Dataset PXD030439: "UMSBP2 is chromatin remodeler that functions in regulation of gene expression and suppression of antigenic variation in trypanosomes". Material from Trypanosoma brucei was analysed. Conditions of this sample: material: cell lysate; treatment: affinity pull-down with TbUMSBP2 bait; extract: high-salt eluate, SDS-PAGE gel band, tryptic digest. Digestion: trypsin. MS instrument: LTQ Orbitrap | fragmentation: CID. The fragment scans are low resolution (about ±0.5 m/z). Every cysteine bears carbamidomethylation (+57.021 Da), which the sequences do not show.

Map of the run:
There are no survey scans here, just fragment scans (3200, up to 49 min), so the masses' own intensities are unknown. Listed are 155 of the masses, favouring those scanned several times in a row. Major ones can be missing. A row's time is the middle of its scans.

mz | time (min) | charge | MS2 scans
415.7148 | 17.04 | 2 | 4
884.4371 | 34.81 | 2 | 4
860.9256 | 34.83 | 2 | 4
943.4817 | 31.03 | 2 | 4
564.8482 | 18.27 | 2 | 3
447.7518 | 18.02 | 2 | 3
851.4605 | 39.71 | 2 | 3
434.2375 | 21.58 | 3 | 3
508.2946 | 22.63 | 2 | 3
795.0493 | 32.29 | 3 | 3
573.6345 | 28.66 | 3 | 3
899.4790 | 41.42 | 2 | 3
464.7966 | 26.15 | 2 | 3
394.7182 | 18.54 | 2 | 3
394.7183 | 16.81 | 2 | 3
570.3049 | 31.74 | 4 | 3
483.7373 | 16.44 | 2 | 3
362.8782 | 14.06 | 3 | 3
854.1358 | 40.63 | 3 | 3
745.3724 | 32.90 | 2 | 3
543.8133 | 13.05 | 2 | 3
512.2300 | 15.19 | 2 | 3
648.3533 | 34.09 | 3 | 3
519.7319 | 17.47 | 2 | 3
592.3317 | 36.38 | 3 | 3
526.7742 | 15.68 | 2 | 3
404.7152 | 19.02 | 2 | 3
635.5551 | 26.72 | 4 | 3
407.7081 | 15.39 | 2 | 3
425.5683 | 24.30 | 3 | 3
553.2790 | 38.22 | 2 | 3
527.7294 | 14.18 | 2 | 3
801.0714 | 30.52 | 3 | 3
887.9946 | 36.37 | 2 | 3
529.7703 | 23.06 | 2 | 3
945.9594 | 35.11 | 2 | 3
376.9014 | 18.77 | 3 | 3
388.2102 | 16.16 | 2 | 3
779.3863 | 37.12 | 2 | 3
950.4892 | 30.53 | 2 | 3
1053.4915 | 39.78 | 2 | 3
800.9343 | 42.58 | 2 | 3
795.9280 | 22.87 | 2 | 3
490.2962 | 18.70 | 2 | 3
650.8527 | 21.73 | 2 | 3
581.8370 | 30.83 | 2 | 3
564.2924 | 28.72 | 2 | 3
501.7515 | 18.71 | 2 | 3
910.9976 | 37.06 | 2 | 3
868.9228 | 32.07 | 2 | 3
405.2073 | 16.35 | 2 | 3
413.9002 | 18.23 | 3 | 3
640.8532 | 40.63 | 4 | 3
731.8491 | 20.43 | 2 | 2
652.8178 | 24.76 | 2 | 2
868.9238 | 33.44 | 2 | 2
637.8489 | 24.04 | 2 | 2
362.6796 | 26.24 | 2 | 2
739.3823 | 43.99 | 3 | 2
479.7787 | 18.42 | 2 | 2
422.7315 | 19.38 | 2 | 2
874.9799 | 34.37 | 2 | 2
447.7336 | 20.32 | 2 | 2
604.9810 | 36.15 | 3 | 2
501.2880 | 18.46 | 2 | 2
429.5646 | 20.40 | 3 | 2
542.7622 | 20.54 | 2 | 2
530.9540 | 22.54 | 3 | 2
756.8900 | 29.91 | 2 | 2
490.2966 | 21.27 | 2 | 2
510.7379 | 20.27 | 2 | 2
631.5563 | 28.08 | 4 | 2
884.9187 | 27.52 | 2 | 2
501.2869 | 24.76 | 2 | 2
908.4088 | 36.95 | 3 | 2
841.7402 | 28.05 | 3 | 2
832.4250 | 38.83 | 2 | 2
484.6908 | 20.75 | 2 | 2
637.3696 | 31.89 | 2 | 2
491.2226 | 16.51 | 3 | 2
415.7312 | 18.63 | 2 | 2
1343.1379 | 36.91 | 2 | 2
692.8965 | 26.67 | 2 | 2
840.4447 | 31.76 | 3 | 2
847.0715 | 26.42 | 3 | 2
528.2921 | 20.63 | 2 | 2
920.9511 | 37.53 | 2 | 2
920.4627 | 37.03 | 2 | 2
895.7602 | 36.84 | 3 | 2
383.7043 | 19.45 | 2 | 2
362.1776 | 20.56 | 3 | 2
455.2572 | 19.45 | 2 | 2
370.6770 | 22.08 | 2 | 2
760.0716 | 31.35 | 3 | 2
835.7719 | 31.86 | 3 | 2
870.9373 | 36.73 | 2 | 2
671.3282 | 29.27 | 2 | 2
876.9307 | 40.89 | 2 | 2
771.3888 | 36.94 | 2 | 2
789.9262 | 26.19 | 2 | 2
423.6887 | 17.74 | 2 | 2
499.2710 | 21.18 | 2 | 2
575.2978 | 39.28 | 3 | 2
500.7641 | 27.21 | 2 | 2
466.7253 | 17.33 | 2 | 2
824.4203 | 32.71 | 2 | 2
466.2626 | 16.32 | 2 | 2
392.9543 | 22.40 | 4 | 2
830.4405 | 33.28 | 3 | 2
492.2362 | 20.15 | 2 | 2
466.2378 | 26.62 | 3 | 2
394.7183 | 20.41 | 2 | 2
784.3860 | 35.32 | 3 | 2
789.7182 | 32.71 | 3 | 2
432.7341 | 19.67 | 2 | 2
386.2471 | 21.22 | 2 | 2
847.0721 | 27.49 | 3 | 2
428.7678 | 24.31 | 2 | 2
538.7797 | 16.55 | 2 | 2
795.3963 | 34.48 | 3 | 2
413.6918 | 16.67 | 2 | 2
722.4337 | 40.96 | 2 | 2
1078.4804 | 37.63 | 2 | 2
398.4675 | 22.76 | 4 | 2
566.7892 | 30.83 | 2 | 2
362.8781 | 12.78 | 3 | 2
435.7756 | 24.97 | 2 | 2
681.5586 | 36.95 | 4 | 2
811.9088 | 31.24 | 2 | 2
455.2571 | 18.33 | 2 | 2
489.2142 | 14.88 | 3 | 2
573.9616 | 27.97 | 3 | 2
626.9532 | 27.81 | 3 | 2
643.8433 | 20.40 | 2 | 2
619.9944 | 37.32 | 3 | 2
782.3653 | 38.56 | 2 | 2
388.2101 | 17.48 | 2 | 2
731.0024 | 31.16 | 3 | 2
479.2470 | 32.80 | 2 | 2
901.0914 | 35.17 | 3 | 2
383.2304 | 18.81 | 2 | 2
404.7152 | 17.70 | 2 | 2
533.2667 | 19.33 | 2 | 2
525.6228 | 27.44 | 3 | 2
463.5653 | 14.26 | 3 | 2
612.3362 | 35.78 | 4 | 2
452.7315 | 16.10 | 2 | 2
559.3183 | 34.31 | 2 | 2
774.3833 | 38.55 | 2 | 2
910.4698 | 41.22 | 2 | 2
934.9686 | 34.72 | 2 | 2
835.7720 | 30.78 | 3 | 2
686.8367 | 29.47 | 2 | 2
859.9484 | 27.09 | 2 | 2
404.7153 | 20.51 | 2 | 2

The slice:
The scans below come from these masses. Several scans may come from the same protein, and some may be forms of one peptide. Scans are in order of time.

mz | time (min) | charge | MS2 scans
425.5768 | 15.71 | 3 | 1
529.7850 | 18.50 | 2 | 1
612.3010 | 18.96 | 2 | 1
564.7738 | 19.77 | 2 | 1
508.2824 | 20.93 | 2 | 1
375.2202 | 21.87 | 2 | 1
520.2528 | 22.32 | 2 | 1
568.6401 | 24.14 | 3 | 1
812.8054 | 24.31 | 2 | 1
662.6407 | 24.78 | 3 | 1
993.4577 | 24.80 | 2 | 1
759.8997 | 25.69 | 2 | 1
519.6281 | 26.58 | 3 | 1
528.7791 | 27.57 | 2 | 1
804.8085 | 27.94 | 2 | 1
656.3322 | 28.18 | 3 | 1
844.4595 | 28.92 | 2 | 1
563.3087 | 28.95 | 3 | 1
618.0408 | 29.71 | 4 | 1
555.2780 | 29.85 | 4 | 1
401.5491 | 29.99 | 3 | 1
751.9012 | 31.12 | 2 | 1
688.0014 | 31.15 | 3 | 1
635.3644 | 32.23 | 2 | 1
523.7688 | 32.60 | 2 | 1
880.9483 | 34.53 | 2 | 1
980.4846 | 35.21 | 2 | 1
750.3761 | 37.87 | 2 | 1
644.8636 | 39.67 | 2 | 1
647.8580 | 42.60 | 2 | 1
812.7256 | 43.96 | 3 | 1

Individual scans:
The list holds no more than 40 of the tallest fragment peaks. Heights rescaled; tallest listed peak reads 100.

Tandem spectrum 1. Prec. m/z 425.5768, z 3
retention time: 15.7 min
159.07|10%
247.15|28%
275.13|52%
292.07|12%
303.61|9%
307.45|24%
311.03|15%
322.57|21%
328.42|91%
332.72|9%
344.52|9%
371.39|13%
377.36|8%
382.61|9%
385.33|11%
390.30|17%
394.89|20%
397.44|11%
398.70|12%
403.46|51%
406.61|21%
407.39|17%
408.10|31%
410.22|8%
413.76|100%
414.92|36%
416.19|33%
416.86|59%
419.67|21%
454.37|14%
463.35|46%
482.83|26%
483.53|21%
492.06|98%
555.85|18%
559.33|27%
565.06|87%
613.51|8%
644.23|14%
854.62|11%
Call: EYGPSKPLKGAK
Match probability: 0.99
Other candidates: none
Protein: Adenosylhomocysteinase (Tb11.01.1350, Q383X0)
Fragment annotation: 275.13 -> y3 | 307.45 -> y6++ | 328.42 -> y10+++ | 371.39 -> y7++ or b7-H2O++ | 385.33 -> y4-H2O | 403.46 -> y4 | 419.67 -> p-H2O+++ | 463.35 -> y9++ | 492.06 -> y10++ | 555.85 -> b11-H2O++ | 565.06 -> b11++ | 613.51 -> y6

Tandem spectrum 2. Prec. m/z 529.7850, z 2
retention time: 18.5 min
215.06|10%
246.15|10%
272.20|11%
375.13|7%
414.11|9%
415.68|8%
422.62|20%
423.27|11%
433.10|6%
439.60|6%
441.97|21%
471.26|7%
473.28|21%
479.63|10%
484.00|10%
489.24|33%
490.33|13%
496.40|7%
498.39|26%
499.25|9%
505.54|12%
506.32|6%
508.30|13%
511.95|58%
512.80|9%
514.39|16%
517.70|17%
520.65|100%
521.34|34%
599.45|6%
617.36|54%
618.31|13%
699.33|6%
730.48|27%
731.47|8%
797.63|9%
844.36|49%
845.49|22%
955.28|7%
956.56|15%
Call: LTNLQNEAR
Match probability: 0.99
Other candidates: none
Protein: Ubiquitin-like domain-containing protein (Tb09.160.0370, Q38G04)
Fragment annotation: 215.06 -> b2 | 246.15 -> y2 | 375.13 -> y3 | 422.62 -> y7++ | 471.26 -> y4-H2O | 473.28 -> y8++ | 489.24 -> y4 | 490.33 -> y4 M+1 | 520.65 -> p-H2O++ | 599.45 -> y5-H2O | 617.36 -> y5 | 618.31 -> y5 M+1 | 730.48 -> y6 | 731.47 -> y6 M+1 | 844.36 -> y7 | 845.49 -> y7 M+1

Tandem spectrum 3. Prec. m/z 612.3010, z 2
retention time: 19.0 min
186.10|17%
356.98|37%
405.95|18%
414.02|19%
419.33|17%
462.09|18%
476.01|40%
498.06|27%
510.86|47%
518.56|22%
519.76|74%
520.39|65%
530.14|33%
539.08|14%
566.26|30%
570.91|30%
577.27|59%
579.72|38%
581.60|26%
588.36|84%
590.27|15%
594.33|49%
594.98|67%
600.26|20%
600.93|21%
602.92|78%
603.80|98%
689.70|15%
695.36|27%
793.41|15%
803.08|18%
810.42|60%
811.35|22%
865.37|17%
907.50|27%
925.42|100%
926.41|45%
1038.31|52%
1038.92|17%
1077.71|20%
Call: ANIDDESFKGK
Match probability: 0.99
Other candidates: none
Protein: Ubiquitin-like domain-containing protein (Tb09.160.0370, Q38G04)
Fragment annotation: 186.10 -> b2 | 405.95 -> y7++ | 510.86 -> b9++ or y9-H2O++ | 519.76 -> y9++ | 566.26 -> y5 | 577.27 -> y10++ | 695.36 -> y6 | 793.41 -> y7-NH3 | 810.42 -> y7 | 811.35 -> y7 M+1 | 907.50 -> y8-H2O | 925.42 -> y8 | 926.41 -> y8 M+1 | 1038.31 -> y9

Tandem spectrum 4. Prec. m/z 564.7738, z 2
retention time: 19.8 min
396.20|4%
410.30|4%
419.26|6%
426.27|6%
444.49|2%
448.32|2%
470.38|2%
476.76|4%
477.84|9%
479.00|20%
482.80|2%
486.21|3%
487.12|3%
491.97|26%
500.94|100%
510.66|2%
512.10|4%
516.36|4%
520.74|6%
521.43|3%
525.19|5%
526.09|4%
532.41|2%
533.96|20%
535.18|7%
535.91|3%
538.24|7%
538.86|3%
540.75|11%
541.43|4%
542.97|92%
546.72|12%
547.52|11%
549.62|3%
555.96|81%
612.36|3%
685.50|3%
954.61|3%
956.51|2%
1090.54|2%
Call: none found

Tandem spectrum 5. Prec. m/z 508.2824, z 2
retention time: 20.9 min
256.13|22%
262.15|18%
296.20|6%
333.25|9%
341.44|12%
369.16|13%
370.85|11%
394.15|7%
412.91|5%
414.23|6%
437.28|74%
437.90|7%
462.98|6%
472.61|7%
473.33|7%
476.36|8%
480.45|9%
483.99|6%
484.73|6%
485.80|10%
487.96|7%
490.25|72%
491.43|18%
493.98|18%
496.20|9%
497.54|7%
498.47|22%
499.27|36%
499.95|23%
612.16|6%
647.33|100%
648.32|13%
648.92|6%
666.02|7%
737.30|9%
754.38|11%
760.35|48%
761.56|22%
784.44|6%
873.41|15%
Call: AAILENAASR
Match probability: 0.99
Other candidates: none
Protein: DUF2817 domain-containing protein (Tb06.26G9.1010, Q586Z8)
Fragment annotation: 256.13 -> b3 | 262.15 -> y2 | 333.25 -> y3 | 369.16 -> b4 | 437.28 -> y8++ | 499.27 -> p-H2O++ | 612.16 -> b6 | 647.33 -> y6 | 648.32 -> y6 M+1 | 737.30 -> b8-NH3 | 754.38 -> b8 | 760.35 -> y7 | 873.41 -> y8

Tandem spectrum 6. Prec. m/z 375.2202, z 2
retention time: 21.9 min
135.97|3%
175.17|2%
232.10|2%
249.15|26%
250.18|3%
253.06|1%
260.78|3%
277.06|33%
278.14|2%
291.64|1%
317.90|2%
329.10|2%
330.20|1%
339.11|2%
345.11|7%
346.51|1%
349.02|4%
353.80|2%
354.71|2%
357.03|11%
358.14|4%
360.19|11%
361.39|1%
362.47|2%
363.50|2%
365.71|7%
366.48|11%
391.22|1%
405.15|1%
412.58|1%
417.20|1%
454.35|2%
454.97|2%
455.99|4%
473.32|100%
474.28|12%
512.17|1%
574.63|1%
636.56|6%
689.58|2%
Call: IFGSLGR
Match probability: 0.75
Other candidates: LGFSAVR (confidence 0.15)
Different peptides fit this precursor.
Protein: Uncharacterized protein (Tb11.01.4900, Q382K4), if the peptide is right
Fragment annotation for the first candidate: 232.10 -> y2 | 345.11 -> y3 | 366.48 -> p-H2O++

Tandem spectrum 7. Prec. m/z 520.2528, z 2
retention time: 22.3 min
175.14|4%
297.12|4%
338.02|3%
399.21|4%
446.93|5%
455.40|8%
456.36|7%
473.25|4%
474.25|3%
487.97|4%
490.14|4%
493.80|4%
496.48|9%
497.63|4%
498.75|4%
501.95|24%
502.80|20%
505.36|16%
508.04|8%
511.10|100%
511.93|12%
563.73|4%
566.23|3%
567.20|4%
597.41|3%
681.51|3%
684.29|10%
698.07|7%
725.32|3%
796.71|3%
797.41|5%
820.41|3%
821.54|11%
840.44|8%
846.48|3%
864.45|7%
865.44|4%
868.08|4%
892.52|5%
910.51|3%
Call: EILSKGDDY
Match probability: 0.90
Other candidates: none
Protein: Methionine aminopeptidase 2 (Tb10.70.6620, Q38C98)
Fragment annotation: 297.12 -> y2 | 399.21 -> y7++ | 511.10 -> p-H2O++ | 597.41 -> y5 | 684.29 -> y6 | 725.32 -> b7-H2O | 797.41 -> y7 | 840.44 -> b8-H2O | 892.52 -> y8-H2O | 910.51 -> y8

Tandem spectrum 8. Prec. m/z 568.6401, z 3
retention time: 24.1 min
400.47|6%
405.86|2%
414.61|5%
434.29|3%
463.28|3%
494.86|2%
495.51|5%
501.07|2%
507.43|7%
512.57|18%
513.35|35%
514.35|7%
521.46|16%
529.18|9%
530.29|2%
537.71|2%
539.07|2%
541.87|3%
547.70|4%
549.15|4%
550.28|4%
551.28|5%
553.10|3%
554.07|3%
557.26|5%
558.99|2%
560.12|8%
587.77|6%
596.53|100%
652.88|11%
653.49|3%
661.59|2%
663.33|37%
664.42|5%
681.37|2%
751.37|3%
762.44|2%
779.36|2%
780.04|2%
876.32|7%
Call: GKLTIPAM(+15.99)NVNDSVTK
Match probability: 0.99
Other candidates: none
Protein: Adenosylhomocysteinase (Tb11.01.1350, Q383X0)
Fragment annotation: 434.29 -> y4 | 512.57 -> y9++ or b10-H2O++ | 513.35 -> b5 | 514.35 -> b5 M+1 | 521.46 -> b10++ | 549.15 -> y5 | 596.53 -> y11++ | 652.88 -> y12++ | 663.33 -> y6 | 762.44 -> y7 | 779.36 -> b15++ | 876.32 -> y8

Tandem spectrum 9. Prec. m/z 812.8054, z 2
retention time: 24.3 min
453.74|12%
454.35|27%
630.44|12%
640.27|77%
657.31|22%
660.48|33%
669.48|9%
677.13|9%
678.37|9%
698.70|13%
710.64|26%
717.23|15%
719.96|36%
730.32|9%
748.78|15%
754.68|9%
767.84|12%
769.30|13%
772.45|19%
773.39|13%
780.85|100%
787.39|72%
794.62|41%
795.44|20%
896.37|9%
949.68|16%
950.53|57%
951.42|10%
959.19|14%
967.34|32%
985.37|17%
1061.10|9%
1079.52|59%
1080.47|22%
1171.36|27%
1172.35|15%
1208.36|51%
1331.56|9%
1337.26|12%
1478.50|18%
Call: GETEEEYM(+15.99)WCM(+15.99)K
Match probability: 0.99
Other candidates: none
Protein: Adenosylhomocysteinase (Tb11.01.1350, Q383X0)
Fragment annotation: 454.35 -> y3 | 640.27 -> y4 | 657.31 -> b6-H2O | 660.48 -> y9-H2O++ | 669.48 -> y9++ | 719.96 -> y10++ | 769.30 -> y5-H2O | 787.39 -> y5 | 950.53 -> y6 | 951.42 -> y6 M+1 | 967.34 -> b8-H2O | 985.37 -> b8 | 1079.52 -> y7 | 1080.47 -> y7 M+1 | 1171.36 -> b9 | 1172.35 -> b9 M+1 | 1208.36 -> y8 | 1331.56 -> b10 | 1337.26 -> y9 | 1478.50 -> b11

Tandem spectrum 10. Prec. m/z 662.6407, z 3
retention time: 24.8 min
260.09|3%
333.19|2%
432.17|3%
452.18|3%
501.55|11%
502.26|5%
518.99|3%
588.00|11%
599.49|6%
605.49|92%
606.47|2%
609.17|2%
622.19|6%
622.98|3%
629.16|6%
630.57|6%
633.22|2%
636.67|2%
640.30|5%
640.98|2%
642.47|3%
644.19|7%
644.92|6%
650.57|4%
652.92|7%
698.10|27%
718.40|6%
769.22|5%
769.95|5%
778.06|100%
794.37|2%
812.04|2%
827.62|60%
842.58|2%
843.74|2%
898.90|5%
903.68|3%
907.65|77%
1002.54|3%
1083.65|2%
Call: TACVCGYGDVGKGCAAALR
Match probability: 0.99
Other candidates: none
Protein: Adenosylhomocysteinase (Tb11.01.1350, Q383X0)
Fragment annotation: 333.19 -> b3 | 432.17 -> b4 | 501.55 -> y5 | 588.00 -> y12++ | 605.49 -> y17+++ | 698.10 -> y14++ | 718.40 -> y7 | 778.06 -> y15++ | 794.37 -> b7-H2O | 827.62 -> y16++ | 903.68 -> y9 | 907.65 -> y17++ | 1002.54 -> y10 | 1083.65 -> b10

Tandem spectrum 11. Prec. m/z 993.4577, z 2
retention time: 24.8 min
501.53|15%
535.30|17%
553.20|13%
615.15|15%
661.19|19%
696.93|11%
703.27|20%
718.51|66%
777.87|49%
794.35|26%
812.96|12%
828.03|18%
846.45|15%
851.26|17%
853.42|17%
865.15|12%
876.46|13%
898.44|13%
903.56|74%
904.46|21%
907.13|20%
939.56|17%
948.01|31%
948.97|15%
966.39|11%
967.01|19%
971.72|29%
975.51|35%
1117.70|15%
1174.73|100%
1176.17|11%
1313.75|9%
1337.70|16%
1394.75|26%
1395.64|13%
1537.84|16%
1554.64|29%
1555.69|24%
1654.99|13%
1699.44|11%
Same neutral mass as scan 10, at another charge and at about the same time. Recurring here: scan 10's y5, y7, y9 and y15++.
Call: TACVCGYGDVGKGCAAALR
Match probability: 0.99
Other candidates: none
Protein: Adenosylhomocysteinase (Tb11.01.1350, Q383X0)
Fragment annotation: 501.53 -> y5 | 661.19 -> y6 | 718.51 -> y7 | 777.87 -> y15++ | 794.35 -> b7-H2O | 846.45 -> y8 | 851.26 -> b8-H2O | 903.56 -> y9 | 904.46 -> y9 M+1 | 966.39 -> b9-H2O | 1117.70 -> y11 | 1174.73 -> y12 | 1337.70 -> y13 | 1394.75 -> y14 | 1395.64 -> y14 M+1 | 1537.84 -> y15-NH3 | 1554.64 -> y15 | 1555.69 -> y15 M+1

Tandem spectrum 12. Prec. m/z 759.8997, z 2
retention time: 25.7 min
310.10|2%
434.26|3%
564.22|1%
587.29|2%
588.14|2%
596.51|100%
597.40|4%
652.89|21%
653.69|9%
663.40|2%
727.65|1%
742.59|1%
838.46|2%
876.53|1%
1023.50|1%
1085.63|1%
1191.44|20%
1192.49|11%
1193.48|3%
Relative to scan 8, this peptide measures about 185.11 Da lighter. The peaks in common include that scan's y4, y6, y11++ and y12++.
Call: LTIPAM(+15.99)NVNDSVTK
Match probability: 0.90
Other candidates: none
Protein: Adenosylhomocysteinase (Tb11.01.1350, Q383X0)
Fragment annotation: 434.26 -> y4 | 596.51 -> y11++ | 652.89 -> y12++ | 663.40 -> y6 | 838.46 -> b8-H2O | 1085.63 -> b10 | 1191.44 -> y11 | 1192.49 -> y11 M+1

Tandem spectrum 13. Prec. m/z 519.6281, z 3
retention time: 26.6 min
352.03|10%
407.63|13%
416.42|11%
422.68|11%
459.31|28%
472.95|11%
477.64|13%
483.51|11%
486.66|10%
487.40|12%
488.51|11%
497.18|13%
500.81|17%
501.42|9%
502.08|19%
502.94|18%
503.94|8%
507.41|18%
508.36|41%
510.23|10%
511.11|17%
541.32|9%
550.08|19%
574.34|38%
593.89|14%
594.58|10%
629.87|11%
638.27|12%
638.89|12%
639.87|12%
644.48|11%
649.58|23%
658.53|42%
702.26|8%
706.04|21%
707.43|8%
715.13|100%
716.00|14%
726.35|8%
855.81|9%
Call: KLEELIEKDGLNR
Match probability: 0.99
Other candidates: none
Protein: Methionine aminopeptidase 2 (Tb10.70.6620, Q38C98)
Fragment annotation: 352.03 -> y6++ | 416.42 -> y7++ | 459.31 -> y4 | 472.95 -> y8++ | 550.08 -> b9++ | 574.34 -> y5 | 593.89 -> y10++ | 658.53 -> y11++ | 702.26 -> y6 | 715.13 -> y12++ | 726.35 -> b6

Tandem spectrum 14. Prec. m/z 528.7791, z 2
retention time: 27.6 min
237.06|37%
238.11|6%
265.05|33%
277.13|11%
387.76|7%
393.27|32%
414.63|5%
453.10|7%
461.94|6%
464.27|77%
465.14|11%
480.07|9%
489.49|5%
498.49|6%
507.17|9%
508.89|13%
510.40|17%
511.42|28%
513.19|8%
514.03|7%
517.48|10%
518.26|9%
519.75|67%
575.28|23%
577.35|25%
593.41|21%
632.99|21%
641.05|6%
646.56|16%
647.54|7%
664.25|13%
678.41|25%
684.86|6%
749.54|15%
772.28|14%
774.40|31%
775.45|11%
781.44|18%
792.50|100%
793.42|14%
Call: TYNTLAFAR
Match probability: 0.99
Other candidates: none
Protein: Methionine aminopeptidase 2 (Tb10.70.6620, Q38C98)
Fragment annotation: 237.06 -> a2 | 265.05 -> b2 | 387.76 -> y7-H2O++ | 393.27 -> y3 | 464.27 -> y4 | 465.14 -> y4 M+1 | 480.07 -> b4 | 519.75 -> p-H2O++ | 575.28 -> b5-H2O | 577.35 -> y5 | 593.41 -> b5 | 664.25 -> b6 | 678.41 -> y6 | 792.50 -> y7

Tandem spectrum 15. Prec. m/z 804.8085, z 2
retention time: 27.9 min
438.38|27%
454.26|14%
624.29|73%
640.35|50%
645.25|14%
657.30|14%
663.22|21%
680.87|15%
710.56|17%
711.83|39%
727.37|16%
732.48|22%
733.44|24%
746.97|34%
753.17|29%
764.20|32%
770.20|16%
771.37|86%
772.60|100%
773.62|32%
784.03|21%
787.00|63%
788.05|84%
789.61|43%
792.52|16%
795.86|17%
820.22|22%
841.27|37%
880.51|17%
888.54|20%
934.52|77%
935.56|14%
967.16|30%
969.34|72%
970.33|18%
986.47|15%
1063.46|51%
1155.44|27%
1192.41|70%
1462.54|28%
Against scan 9, this peptide measures about 15.99 Da lighter. The peaks in common include that scan's y3 and y4. Shifted by that mass: scan 9's b8 to 969.34, b9 to 1155.44, b11 to 1462.54, y5 to 771.37, y6 to 934.52.
Call: GETEEEYMWCM(+15.99)K
Match probability: 0.95
Other candidates: none
Protein: Adenosylhomocysteinase (Tb11.01.1350, Q383X0)
Fragment annotation: 454.26 -> y3 | 640.35 -> y4 | 657.30 -> b6-H2O | 711.83 -> y10++ | 771.37 -> y5 | 795.86 -> p-H2O++ | 934.52 -> y6 | 935.56 -> y6 M+1 | 969.34 -> b8 | 970.33 -> b8 M+1 | 1063.46 -> y7 | 1155.44 -> b9 | 1192.41 -> y8 | 1462.54 -> b11

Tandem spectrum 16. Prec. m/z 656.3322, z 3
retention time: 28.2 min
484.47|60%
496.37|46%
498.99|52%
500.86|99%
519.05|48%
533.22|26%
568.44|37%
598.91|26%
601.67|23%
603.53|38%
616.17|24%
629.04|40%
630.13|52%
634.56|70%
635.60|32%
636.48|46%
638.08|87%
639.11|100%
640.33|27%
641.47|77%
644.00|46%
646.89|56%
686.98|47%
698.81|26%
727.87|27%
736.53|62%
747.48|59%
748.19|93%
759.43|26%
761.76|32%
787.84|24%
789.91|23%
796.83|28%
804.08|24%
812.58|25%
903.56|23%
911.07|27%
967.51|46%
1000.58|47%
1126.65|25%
Call: AGHMVPMDQPAAASTIIEK
Match probability: 0.99
Other candidates: none
Protein: Carboxypeptidase (Tb10.70.7080, Q38CD5)
Fragment annotation: 484.47 -> b9++ | 496.37 -> b5 | 500.86 -> y10++ | 533.22 -> b10++ | 568.44 -> b11++ | 603.53 -> y5 | 736.53 -> y14++ | 761.76 -> y7 | 789.91 -> b16++ | 903.56 -> y9 | 911.07 -> b18++ or y17-H2O++ | 967.51 -> b9 | 1000.58 -> y10

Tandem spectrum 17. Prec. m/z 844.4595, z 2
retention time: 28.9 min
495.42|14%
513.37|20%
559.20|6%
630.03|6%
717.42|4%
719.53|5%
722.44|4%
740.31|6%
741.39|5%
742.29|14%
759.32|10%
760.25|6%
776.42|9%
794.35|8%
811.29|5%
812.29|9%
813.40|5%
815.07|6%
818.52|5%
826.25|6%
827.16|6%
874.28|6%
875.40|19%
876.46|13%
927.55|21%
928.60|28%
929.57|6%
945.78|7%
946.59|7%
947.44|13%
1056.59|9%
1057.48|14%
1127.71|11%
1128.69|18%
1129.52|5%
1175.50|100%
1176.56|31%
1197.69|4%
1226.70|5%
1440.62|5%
Call: GKLTIPAMNVNDSVTK
Match probability: 0.60
Other candidates: none
Protein: Adenosylhomocysteinase (Tb11.01.1350, Q383X0), if the peptide is right
Fragment annotation: 495.42 -> b5-H2O or y9-H2O++ | 513.37 -> b5 | 794.35 -> b8-H2O | 812.29 -> b8 | 813.40 -> b8 M+1 | 1175.50 -> y11 | 1176.56 -> y11 M+1 | 1226.70 -> a12 | 1440.62 -> b14

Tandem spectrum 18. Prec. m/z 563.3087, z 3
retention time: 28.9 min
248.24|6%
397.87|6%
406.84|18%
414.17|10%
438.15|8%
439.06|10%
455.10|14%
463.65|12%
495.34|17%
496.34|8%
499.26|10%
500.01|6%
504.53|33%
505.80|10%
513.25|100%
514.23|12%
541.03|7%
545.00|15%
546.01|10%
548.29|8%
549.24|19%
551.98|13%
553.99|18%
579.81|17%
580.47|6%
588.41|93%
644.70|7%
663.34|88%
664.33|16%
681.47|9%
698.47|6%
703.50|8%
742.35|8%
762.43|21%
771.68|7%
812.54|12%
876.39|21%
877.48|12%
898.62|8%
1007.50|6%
Compared with scan 8, this peptide measures about 15.99 Da lighter. Shared peaks include scan 8's y5, y6, y7 and y8. Moved by the same mass, divided by the ion's charge: scan 8's b15++ to 771.68, y11++ to 588.41, y12++ to 644.70.
Call: GKLTIPAMNVNDSVTK
Match probability: 0.99
Other candidates: none
Protein: Adenosylhomocysteinase (Tb11.01.1350, Q383X0)
Fragment annotation: 248.24 -> y2 | 397.87 -> b8-H2O++ | 406.84 -> b8++ | 439.06 -> y8++ | 463.65 -> b9++ | 495.34 -> b5-H2O or y9-H2O++ | 504.53 -> y9++ | 513.25 -> b10++ or b5 | 549.24 -> y5 | 588.41 -> y11++ | 644.70 -> y12++ | 663.34 -> y6 | 664.33 -> y6 M+1 | 681.47 -> b7 | 762.43 -> y7 | 771.68 -> b15++ | 812.54 -> b8 | 876.39 -> y8 | 877.48 -> y8 M+1 | 1007.50 -> y9

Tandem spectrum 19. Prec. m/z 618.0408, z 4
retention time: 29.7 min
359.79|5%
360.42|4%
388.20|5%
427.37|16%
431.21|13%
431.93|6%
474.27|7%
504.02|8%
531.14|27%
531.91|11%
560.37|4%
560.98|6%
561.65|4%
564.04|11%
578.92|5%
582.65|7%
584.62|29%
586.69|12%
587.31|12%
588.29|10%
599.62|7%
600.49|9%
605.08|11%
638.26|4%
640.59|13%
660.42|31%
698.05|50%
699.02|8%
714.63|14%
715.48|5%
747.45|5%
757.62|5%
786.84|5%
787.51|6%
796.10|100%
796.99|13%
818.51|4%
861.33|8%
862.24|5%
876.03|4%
Call: QAEYINCPVDGPFKPDHYRY
Match probability: 0.99
Other candidates: none
Protein: Adenosylhomocysteinase (Tb11.01.1350, Q383X0)
Fragment annotation: 427.37 -> y10+++ | 474.27 -> b4-H2O | 531.14 -> y13+++ | 584.62 -> y14+++ | 586.69 -> b10-H2O++ | 638.26 -> y4 | 640.59 -> y10++ | 660.42 -> y16+++ | 698.05 -> y11++ | 714.63 -> y17+++ | 747.45 -> y12++ | 796.10 -> y13++ | 861.33 -> b7-H2O | 876.03 -> y14++

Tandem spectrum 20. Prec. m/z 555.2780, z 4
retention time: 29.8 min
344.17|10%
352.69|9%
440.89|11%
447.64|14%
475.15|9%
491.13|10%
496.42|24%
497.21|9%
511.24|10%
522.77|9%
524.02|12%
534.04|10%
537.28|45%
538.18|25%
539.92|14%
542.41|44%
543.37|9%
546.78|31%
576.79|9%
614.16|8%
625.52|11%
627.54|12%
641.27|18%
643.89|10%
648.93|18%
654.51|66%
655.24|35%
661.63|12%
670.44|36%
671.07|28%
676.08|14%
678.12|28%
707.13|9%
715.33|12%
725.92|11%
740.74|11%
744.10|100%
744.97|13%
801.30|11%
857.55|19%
Call: WASCNIFSTQDHAAAAIAKR
Match probability: 0.90
Other candidates: none
Protein: Adenosylhomocysteinase (Tb11.01.1350, Q383X0)
Fragment annotation: 625.52 -> y17+++ | 654.51 -> y18+++ | 670.44 -> y13++ | 715.33 -> b6-NH3 or b12-H2O++ | 744.10 -> y14++ | 857.55 -> y16++ or b16-H2O++

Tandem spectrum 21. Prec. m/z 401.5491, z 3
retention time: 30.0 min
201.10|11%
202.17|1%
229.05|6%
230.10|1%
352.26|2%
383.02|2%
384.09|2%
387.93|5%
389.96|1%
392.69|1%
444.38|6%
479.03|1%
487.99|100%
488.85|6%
Call: DISLAEWGRR
Match probability: 0.90
Other candidates: none
Protein: Adenosylhomocysteinase (Tb11.01.1350, Q383X0)
Fragment annotation: 201.10 -> a2 | 229.05 -> b2 | 387.93 -> y6++ | 444.38 -> y7++ | 487.99 -> y8++

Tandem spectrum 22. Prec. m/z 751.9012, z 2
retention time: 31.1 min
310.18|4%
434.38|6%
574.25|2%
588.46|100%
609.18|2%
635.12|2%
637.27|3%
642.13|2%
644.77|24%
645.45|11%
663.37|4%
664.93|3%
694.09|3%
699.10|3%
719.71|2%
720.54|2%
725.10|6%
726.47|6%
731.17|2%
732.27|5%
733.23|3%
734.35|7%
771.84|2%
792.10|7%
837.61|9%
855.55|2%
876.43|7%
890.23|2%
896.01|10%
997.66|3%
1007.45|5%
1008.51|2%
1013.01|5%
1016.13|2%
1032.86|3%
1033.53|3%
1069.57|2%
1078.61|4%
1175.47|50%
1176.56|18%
Relative to scan 12, this peptide measures about 16.00 Da lighter. Recurring here: that scan's y4 and y6. Shifted by that mass, divided by the ion's charge: scan 12's b10 to 1069.57, y11 to 1175.47, y11++ to 588.46, y12++ to 644.77.
Call: LTIPAMNVNDSVTK
Match probability: 0.99
Other candidates: none
Protein: Adenosylhomocysteinase (Tb11.01.1350, Q383X0)
Fragment annotation: 310.18 -> b3-H2O | 434.38 -> y4 | 588.46 -> y11++ | 644.77 -> y12++ | 663.37 -> y6 | 876.43 -> y8 | 1007.45 -> y9 | 1008.51 -> y9 M+1 | 1069.57 -> b10 | 1078.61 -> y10 | 1175.47 -> y11 | 1176.56 -> y11 M+1

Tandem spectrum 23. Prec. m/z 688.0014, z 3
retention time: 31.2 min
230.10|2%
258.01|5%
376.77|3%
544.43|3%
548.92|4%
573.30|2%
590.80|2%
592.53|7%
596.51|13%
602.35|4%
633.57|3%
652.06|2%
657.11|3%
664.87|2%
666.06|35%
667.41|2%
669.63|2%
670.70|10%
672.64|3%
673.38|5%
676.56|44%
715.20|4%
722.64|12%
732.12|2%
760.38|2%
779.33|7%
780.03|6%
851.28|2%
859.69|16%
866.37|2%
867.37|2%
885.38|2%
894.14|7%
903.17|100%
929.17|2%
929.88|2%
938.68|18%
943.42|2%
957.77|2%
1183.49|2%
Call: WASCNIFSTQDHAAAAIAK
Match probability: 0.99
Other candidates: none
Protein: Adenosylhomocysteinase (Tb11.01.1350, Q383X0)
Fragment annotation: 230.10 -> a2 | 258.01 -> b2 | 376.77 -> y8++ | 544.43 -> y6 | 548.92 -> y11++ | 592.53 -> y12++ | 596.51 -> y17-H2O+++ | 666.06 -> y13++ | 722.64 -> y14++ | 732.12 -> b6 | 779.33 -> y15++ | 859.69 -> y16++ | 866.37 -> b16++ | 903.17 -> y17++ | 938.68 -> y18++ | 1183.49 -> y12

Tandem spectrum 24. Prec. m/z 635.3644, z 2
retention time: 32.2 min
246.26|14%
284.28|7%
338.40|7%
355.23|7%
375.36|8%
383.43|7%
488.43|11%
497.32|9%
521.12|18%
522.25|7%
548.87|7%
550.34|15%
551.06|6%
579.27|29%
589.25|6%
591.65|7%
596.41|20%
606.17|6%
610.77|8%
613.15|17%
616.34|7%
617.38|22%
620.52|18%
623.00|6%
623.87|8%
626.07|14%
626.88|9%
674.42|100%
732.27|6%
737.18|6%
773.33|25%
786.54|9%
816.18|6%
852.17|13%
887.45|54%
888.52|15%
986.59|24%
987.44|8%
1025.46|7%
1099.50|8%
Call: VALVNVGELEAR
Match probability: 0.99
Other candidates: none
Protein: Dihydrolipoamide dehydrogenase, putative (Tb03.26J7.650, Q580K3)
Fragment annotation: 246.26 -> y2 | 284.28 -> b3 | 355.23 -> a4 | 375.36 -> y3 | 383.43 -> b4 | 488.43 -> y4 | 497.32 -> b5 | 550.34 -> y10++ | 579.27 -> b6-NH3 | 596.41 -> b6 | 617.38 -> y5 | 674.42 -> y6 | 773.33 -> y7 | 887.45 -> y8 | 888.52 -> y8 M+1 | 986.59 -> y9 | 987.44 -> y9 M+1 | 1099.50 -> y10

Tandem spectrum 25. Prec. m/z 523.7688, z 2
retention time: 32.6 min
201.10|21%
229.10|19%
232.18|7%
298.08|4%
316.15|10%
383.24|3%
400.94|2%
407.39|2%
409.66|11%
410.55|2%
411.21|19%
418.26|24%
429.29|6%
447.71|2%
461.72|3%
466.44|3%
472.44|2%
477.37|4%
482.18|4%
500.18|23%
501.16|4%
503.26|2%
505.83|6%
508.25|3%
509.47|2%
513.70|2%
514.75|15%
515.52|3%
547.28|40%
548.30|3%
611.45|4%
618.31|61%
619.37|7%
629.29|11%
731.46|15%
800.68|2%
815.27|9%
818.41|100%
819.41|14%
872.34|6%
Call: DISLAEWGR
Match probability: 0.99
Other candidates: none
Protein: Adenosylhomocysteinase (Tb11.01.1350, Q383X0)
Fragment annotation: 201.10 -> a2 | 229.10 -> b2 | 232.18 -> y2 | 298.08 -> b3-H2O | 316.15 -> b3 | 409.66 -> y7++ | 411.21 -> b4-H2O | 418.26 -> y3 | 429.29 -> b4 | 466.44 -> y8++ | 482.18 -> b5-H2O | 500.18 -> b5 | 501.16 -> b5 M+1 | 514.75 -> p-H2O++ | 547.28 -> y4 | 548.30 -> y4 M+1 | 618.31 -> y5 | 619.37 -> y5 M+1 | 629.29 -> b6 | 731.46 -> y6 | 815.27 -> b7 | 818.41 -> y7 | 819.41 -> y7 M+1 | 872.34 -> b8

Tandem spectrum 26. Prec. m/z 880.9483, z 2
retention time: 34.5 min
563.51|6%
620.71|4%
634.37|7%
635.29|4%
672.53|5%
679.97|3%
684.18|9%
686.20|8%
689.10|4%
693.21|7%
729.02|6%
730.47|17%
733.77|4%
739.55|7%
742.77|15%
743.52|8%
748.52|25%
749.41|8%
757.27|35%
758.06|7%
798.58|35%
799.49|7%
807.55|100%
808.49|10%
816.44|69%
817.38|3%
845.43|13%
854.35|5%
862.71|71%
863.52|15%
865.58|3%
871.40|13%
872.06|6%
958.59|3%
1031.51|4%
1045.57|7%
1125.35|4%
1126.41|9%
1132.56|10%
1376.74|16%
Call: APDTPFSSIDGSAAGLVR
Match probability: 0.90
Other candidates: none
Protein: Carboxypeptidase (Tb10.70.7080, Q38CD5)
Fragment annotation: 679.97 -> y14-H2O++ | 689.10 -> y14++ | 730.47 -> y8 | 739.55 -> y15++ | 845.43 -> y9 | 872.06 -> p-H2O++ | 958.59 -> y10 | 1031.51 -> b10 | 1045.57 -> y11 | 1132.56 -> y12 | 1376.74 -> y14

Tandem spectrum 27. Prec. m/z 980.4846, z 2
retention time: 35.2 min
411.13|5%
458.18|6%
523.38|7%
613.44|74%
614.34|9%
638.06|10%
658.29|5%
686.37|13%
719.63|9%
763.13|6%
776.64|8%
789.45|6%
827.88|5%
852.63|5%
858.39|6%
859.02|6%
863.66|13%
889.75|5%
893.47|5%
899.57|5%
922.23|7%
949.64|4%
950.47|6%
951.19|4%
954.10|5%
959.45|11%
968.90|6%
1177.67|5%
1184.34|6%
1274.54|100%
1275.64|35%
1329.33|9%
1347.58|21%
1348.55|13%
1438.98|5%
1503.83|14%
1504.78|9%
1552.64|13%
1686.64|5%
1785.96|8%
Call: MLYDYPSVQSYPIEVR
Match probability: 0.99
Other candidates: none
Protein: Ubiquitin-like domain-containing protein (Tb09.160.0370, Q38G04)
Fragment annotation: 523.38 -> b4 | 613.44 -> y5 | 614.34 -> y5 M+1 | 638.06 -> y11++ | 658.29 -> a5 | 686.37 -> b5 | 719.63 -> y12++ | 776.64 -> y6 | 852.63 -> b7-H2O | 858.39 -> y14++ | 863.66 -> y7 | 1177.67 -> y10 | 1274.54 -> y11 | 1275.64 -> y11 M+1 | 1347.58 -> b11 | 1348.55 -> b11 M+1 | 1552.64 -> y13 | 1686.64 -> b14 | 1785.96 -> b15

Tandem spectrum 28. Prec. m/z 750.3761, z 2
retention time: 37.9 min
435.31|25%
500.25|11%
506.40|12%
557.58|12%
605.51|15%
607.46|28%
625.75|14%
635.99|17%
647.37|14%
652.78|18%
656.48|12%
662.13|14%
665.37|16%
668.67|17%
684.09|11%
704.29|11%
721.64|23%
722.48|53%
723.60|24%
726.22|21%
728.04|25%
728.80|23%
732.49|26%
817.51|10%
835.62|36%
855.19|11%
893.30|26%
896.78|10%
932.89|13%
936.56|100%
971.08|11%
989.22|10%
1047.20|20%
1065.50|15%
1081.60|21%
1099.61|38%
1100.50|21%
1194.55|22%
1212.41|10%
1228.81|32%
Call: DGVEYTLDTAFLR
Match probability: 0.99
Other candidates: none
Protein: DUF2817 domain-containing protein (Tb06.26G9.1010, Q586Z8)
Fragment annotation: 435.31 -> y3 | 506.40 -> y4 | 607.46 -> y5 | 647.37 -> b6-H2O | 665.37 -> b6 | 722.48 -> y6 | 723.60 -> y6 M+1 | 817.51 -> y7-H2O | 835.62 -> y7 | 936.56 -> y8 | 1065.50 -> b10 | 1081.60 -> y9-H2O | 1099.61 -> y9 | 1100.50 -> y9 M+1 | 1194.55 -> b11-H2O | 1228.81 -> y10

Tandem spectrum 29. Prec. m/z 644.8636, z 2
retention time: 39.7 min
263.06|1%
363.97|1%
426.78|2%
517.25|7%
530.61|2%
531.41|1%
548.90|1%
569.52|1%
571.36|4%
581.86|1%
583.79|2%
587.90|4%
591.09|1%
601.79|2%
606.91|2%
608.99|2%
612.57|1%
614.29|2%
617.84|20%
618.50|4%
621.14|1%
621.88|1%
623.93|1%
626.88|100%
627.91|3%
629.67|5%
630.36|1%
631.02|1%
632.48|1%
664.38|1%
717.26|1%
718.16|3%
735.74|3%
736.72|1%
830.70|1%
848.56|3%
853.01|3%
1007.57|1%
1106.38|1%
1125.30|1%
Call: none found

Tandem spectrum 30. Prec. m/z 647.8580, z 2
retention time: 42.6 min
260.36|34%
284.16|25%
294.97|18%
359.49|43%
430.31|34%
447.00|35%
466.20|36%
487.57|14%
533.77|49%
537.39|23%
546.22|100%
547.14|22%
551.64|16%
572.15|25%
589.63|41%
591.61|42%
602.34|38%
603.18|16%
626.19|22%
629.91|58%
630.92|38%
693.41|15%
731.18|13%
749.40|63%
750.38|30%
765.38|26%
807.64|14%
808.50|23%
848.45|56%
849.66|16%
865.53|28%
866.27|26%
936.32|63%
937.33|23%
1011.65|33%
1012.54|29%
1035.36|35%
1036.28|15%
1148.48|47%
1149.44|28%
Call: (+42.01)-AVAYVFDGAVLK
Match probability: 0.99
Other candidates: none
Protein: RING-type domain-containing protein (Tb11.02.2470, Q385T2)
Fragment annotation: 260.36 -> y2 | 284.16 -> b3 | 359.49 -> y3 | 430.31 -> y4 | 447.00 -> b4 | 487.57 -> y5 | 546.22 -> b5 | 547.14 -> b5 M+1 | 591.61 -> y11++ | 602.34 -> y6 | 603.18 -> y6 M+1 | 693.41 -> b6 | 749.40 -> y7 | 750.38 -> y7 M+1 | 808.50 -> b7 | 848.45 -> y8 | 865.53 -> b8 | 936.32 -> b9 | 937.33 -> b9 M+1 | 1011.65 -> y9 | 1035.36 -> b10 | 1036.28 -> b10 M+1 | 1148.48 -> b11 | 1149.44 -> b11 M+1

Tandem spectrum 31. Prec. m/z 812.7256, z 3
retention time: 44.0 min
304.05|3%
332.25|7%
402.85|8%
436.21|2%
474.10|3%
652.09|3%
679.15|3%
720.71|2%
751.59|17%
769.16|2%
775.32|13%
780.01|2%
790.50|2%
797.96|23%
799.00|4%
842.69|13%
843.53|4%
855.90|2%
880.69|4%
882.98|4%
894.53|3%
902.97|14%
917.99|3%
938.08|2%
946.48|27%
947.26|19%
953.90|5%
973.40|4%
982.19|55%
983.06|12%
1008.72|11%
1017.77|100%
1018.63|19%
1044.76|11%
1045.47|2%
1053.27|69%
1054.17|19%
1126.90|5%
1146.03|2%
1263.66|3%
Call: no confident match

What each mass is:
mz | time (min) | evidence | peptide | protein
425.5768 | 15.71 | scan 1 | EYGPSKPLKGAK | Adenosylhomocysteinase (Q383X0)
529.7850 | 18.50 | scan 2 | LTNLQNEAR | Ubiquitin-like domain-containing protein (Q38G04)
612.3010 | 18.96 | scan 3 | ANIDDESFKGK | Ubiquitin-like domain-containing protein (Q38G04)
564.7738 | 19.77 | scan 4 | unknown | -
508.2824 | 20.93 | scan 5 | AAILENAASR | DUF2817 domain-containing protein (Q586Z8)
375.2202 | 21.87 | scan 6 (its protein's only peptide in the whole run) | IFGSLGR (uncertain) | Uncharacterized protein (Q382K4), if the peptide is right (rests on one peptide)
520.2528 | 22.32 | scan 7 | EILSKGDDY | Methionine aminopeptidase 2 (Q38C98)
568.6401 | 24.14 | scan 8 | GKLTIPAM(+15.99)NVNDSVTK | Adenosylhomocysteinase (Q383X0)
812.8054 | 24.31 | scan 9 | GETEEEYM(+15.99)WCM(+15.99)K | Adenosylhomocysteinase (Q383X0)
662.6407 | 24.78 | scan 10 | TACVCGYGDVGKGCAAALR | Adenosylhomocysteinase (Q383X0)
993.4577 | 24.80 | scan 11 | TACVCGYGDVGKGCAAALR | Adenosylhomocysteinase (Q383X0)
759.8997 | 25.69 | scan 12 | LTIPAM(+15.99)NVNDSVTK | Adenosylhomocysteinase (Q383X0)
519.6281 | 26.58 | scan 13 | KLEELIEKDGLNR | Methionine aminopeptidase 2 (Q38C98)
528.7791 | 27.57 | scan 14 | TYNTLAFAR | Methionine aminopeptidase 2 (Q38C98)
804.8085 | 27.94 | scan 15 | GETEEEYMWCM(+15.99)K | Adenosylhomocysteinase (Q383X0)
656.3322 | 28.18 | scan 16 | AGHMVPMDQPAAASTIIEK | Carboxypeptidase (Q38CD5)
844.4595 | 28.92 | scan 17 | GKLTIPAMNVNDSVTK (uncertain) | Adenosylhomocysteinase (Q383X0), if the peptide is right
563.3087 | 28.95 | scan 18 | GKLTIPAMNVNDSVTK | Adenosylhomocysteinase (Q383X0)
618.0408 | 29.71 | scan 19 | QAEYINCPVDGPFKPDHYRY | Adenosylhomocysteinase (Q383X0)
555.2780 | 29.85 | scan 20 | WASCNIFSTQDHAAAAIAKR | Adenosylhomocysteinase (Q383X0)
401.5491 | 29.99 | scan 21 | DISLAEWGRR | Adenosylhomocysteinase (Q383X0)
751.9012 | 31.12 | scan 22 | LTIPAMNVNDSVTK | Adenosylhomocysteinase (Q383X0)
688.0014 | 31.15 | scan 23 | WASCNIFSTQDHAAAAIAK | Adenosylhomocysteinase (Q383X0)
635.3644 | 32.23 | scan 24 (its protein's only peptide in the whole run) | VALVNVGELEAR | Tb03.26J7.650 (rests on one peptide)
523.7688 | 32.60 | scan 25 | DISLAEWGR | Adenosylhomocysteinase (Q383X0)
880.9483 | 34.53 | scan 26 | APDTPFSSIDGSAAGLVR | Carboxypeptidase (Q38CD5)
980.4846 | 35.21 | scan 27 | MLYDYPSVQSYPIEVR | Ubiquitin-like domain-containing protein (Q38G04)
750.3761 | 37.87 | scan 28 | DGVEYTLDTAFLR | DUF2817 domain-containing protein (Q586Z8)
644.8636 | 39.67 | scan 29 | unknown | -
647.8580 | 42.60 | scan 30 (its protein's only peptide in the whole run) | (+42.01)-AVAYVFDGAVLK | RING-type domain-containing protein (Q385T2) (rests on one peptide)
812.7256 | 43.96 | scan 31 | unknown | -

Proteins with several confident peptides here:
- Scans 1, 8, 9, 10, 11, 12, 15, 18, 19, 20, 21, 22, 23 and 25: 10 peptides of Adenosylhomocysteinase (Tb11.01.1350, Q383X0). These scans cover residues 8-17, 35-46, 73-92, 101-112, 170-185, 214-232 and 418-437 of its 437 residues. Scan 17 may belong here too.
- Scans 2, 3 and 27: 3 peptides of Ubiquitin-like domain-containing protein (Tb09.160.0370, Q38G04). These scans cover residues 71-81, 96-104 and 357-372 of its 379 residues.
- Scans 5 and 28: 2 peptides of DUF2817 domain-containing protein (Tb06.26G9.1010, Q586Z8). These scans cover residues 78-90 and 343-352 of its 399 residues.
- Scans 7, 13 and 14: 3 peptides of Methionine aminopeptidase 2 (Tb10.70.6620, Q38C98). These scans cover residues 188-200, 394-402 and 455-463 of its 463 residues.
- Scans 16 and 26: 2 peptides of Carboxypeptidase (Tb10.70.7080, Q38CD5). These scans cover residues 404-421 and 440-458 of its 466 residues.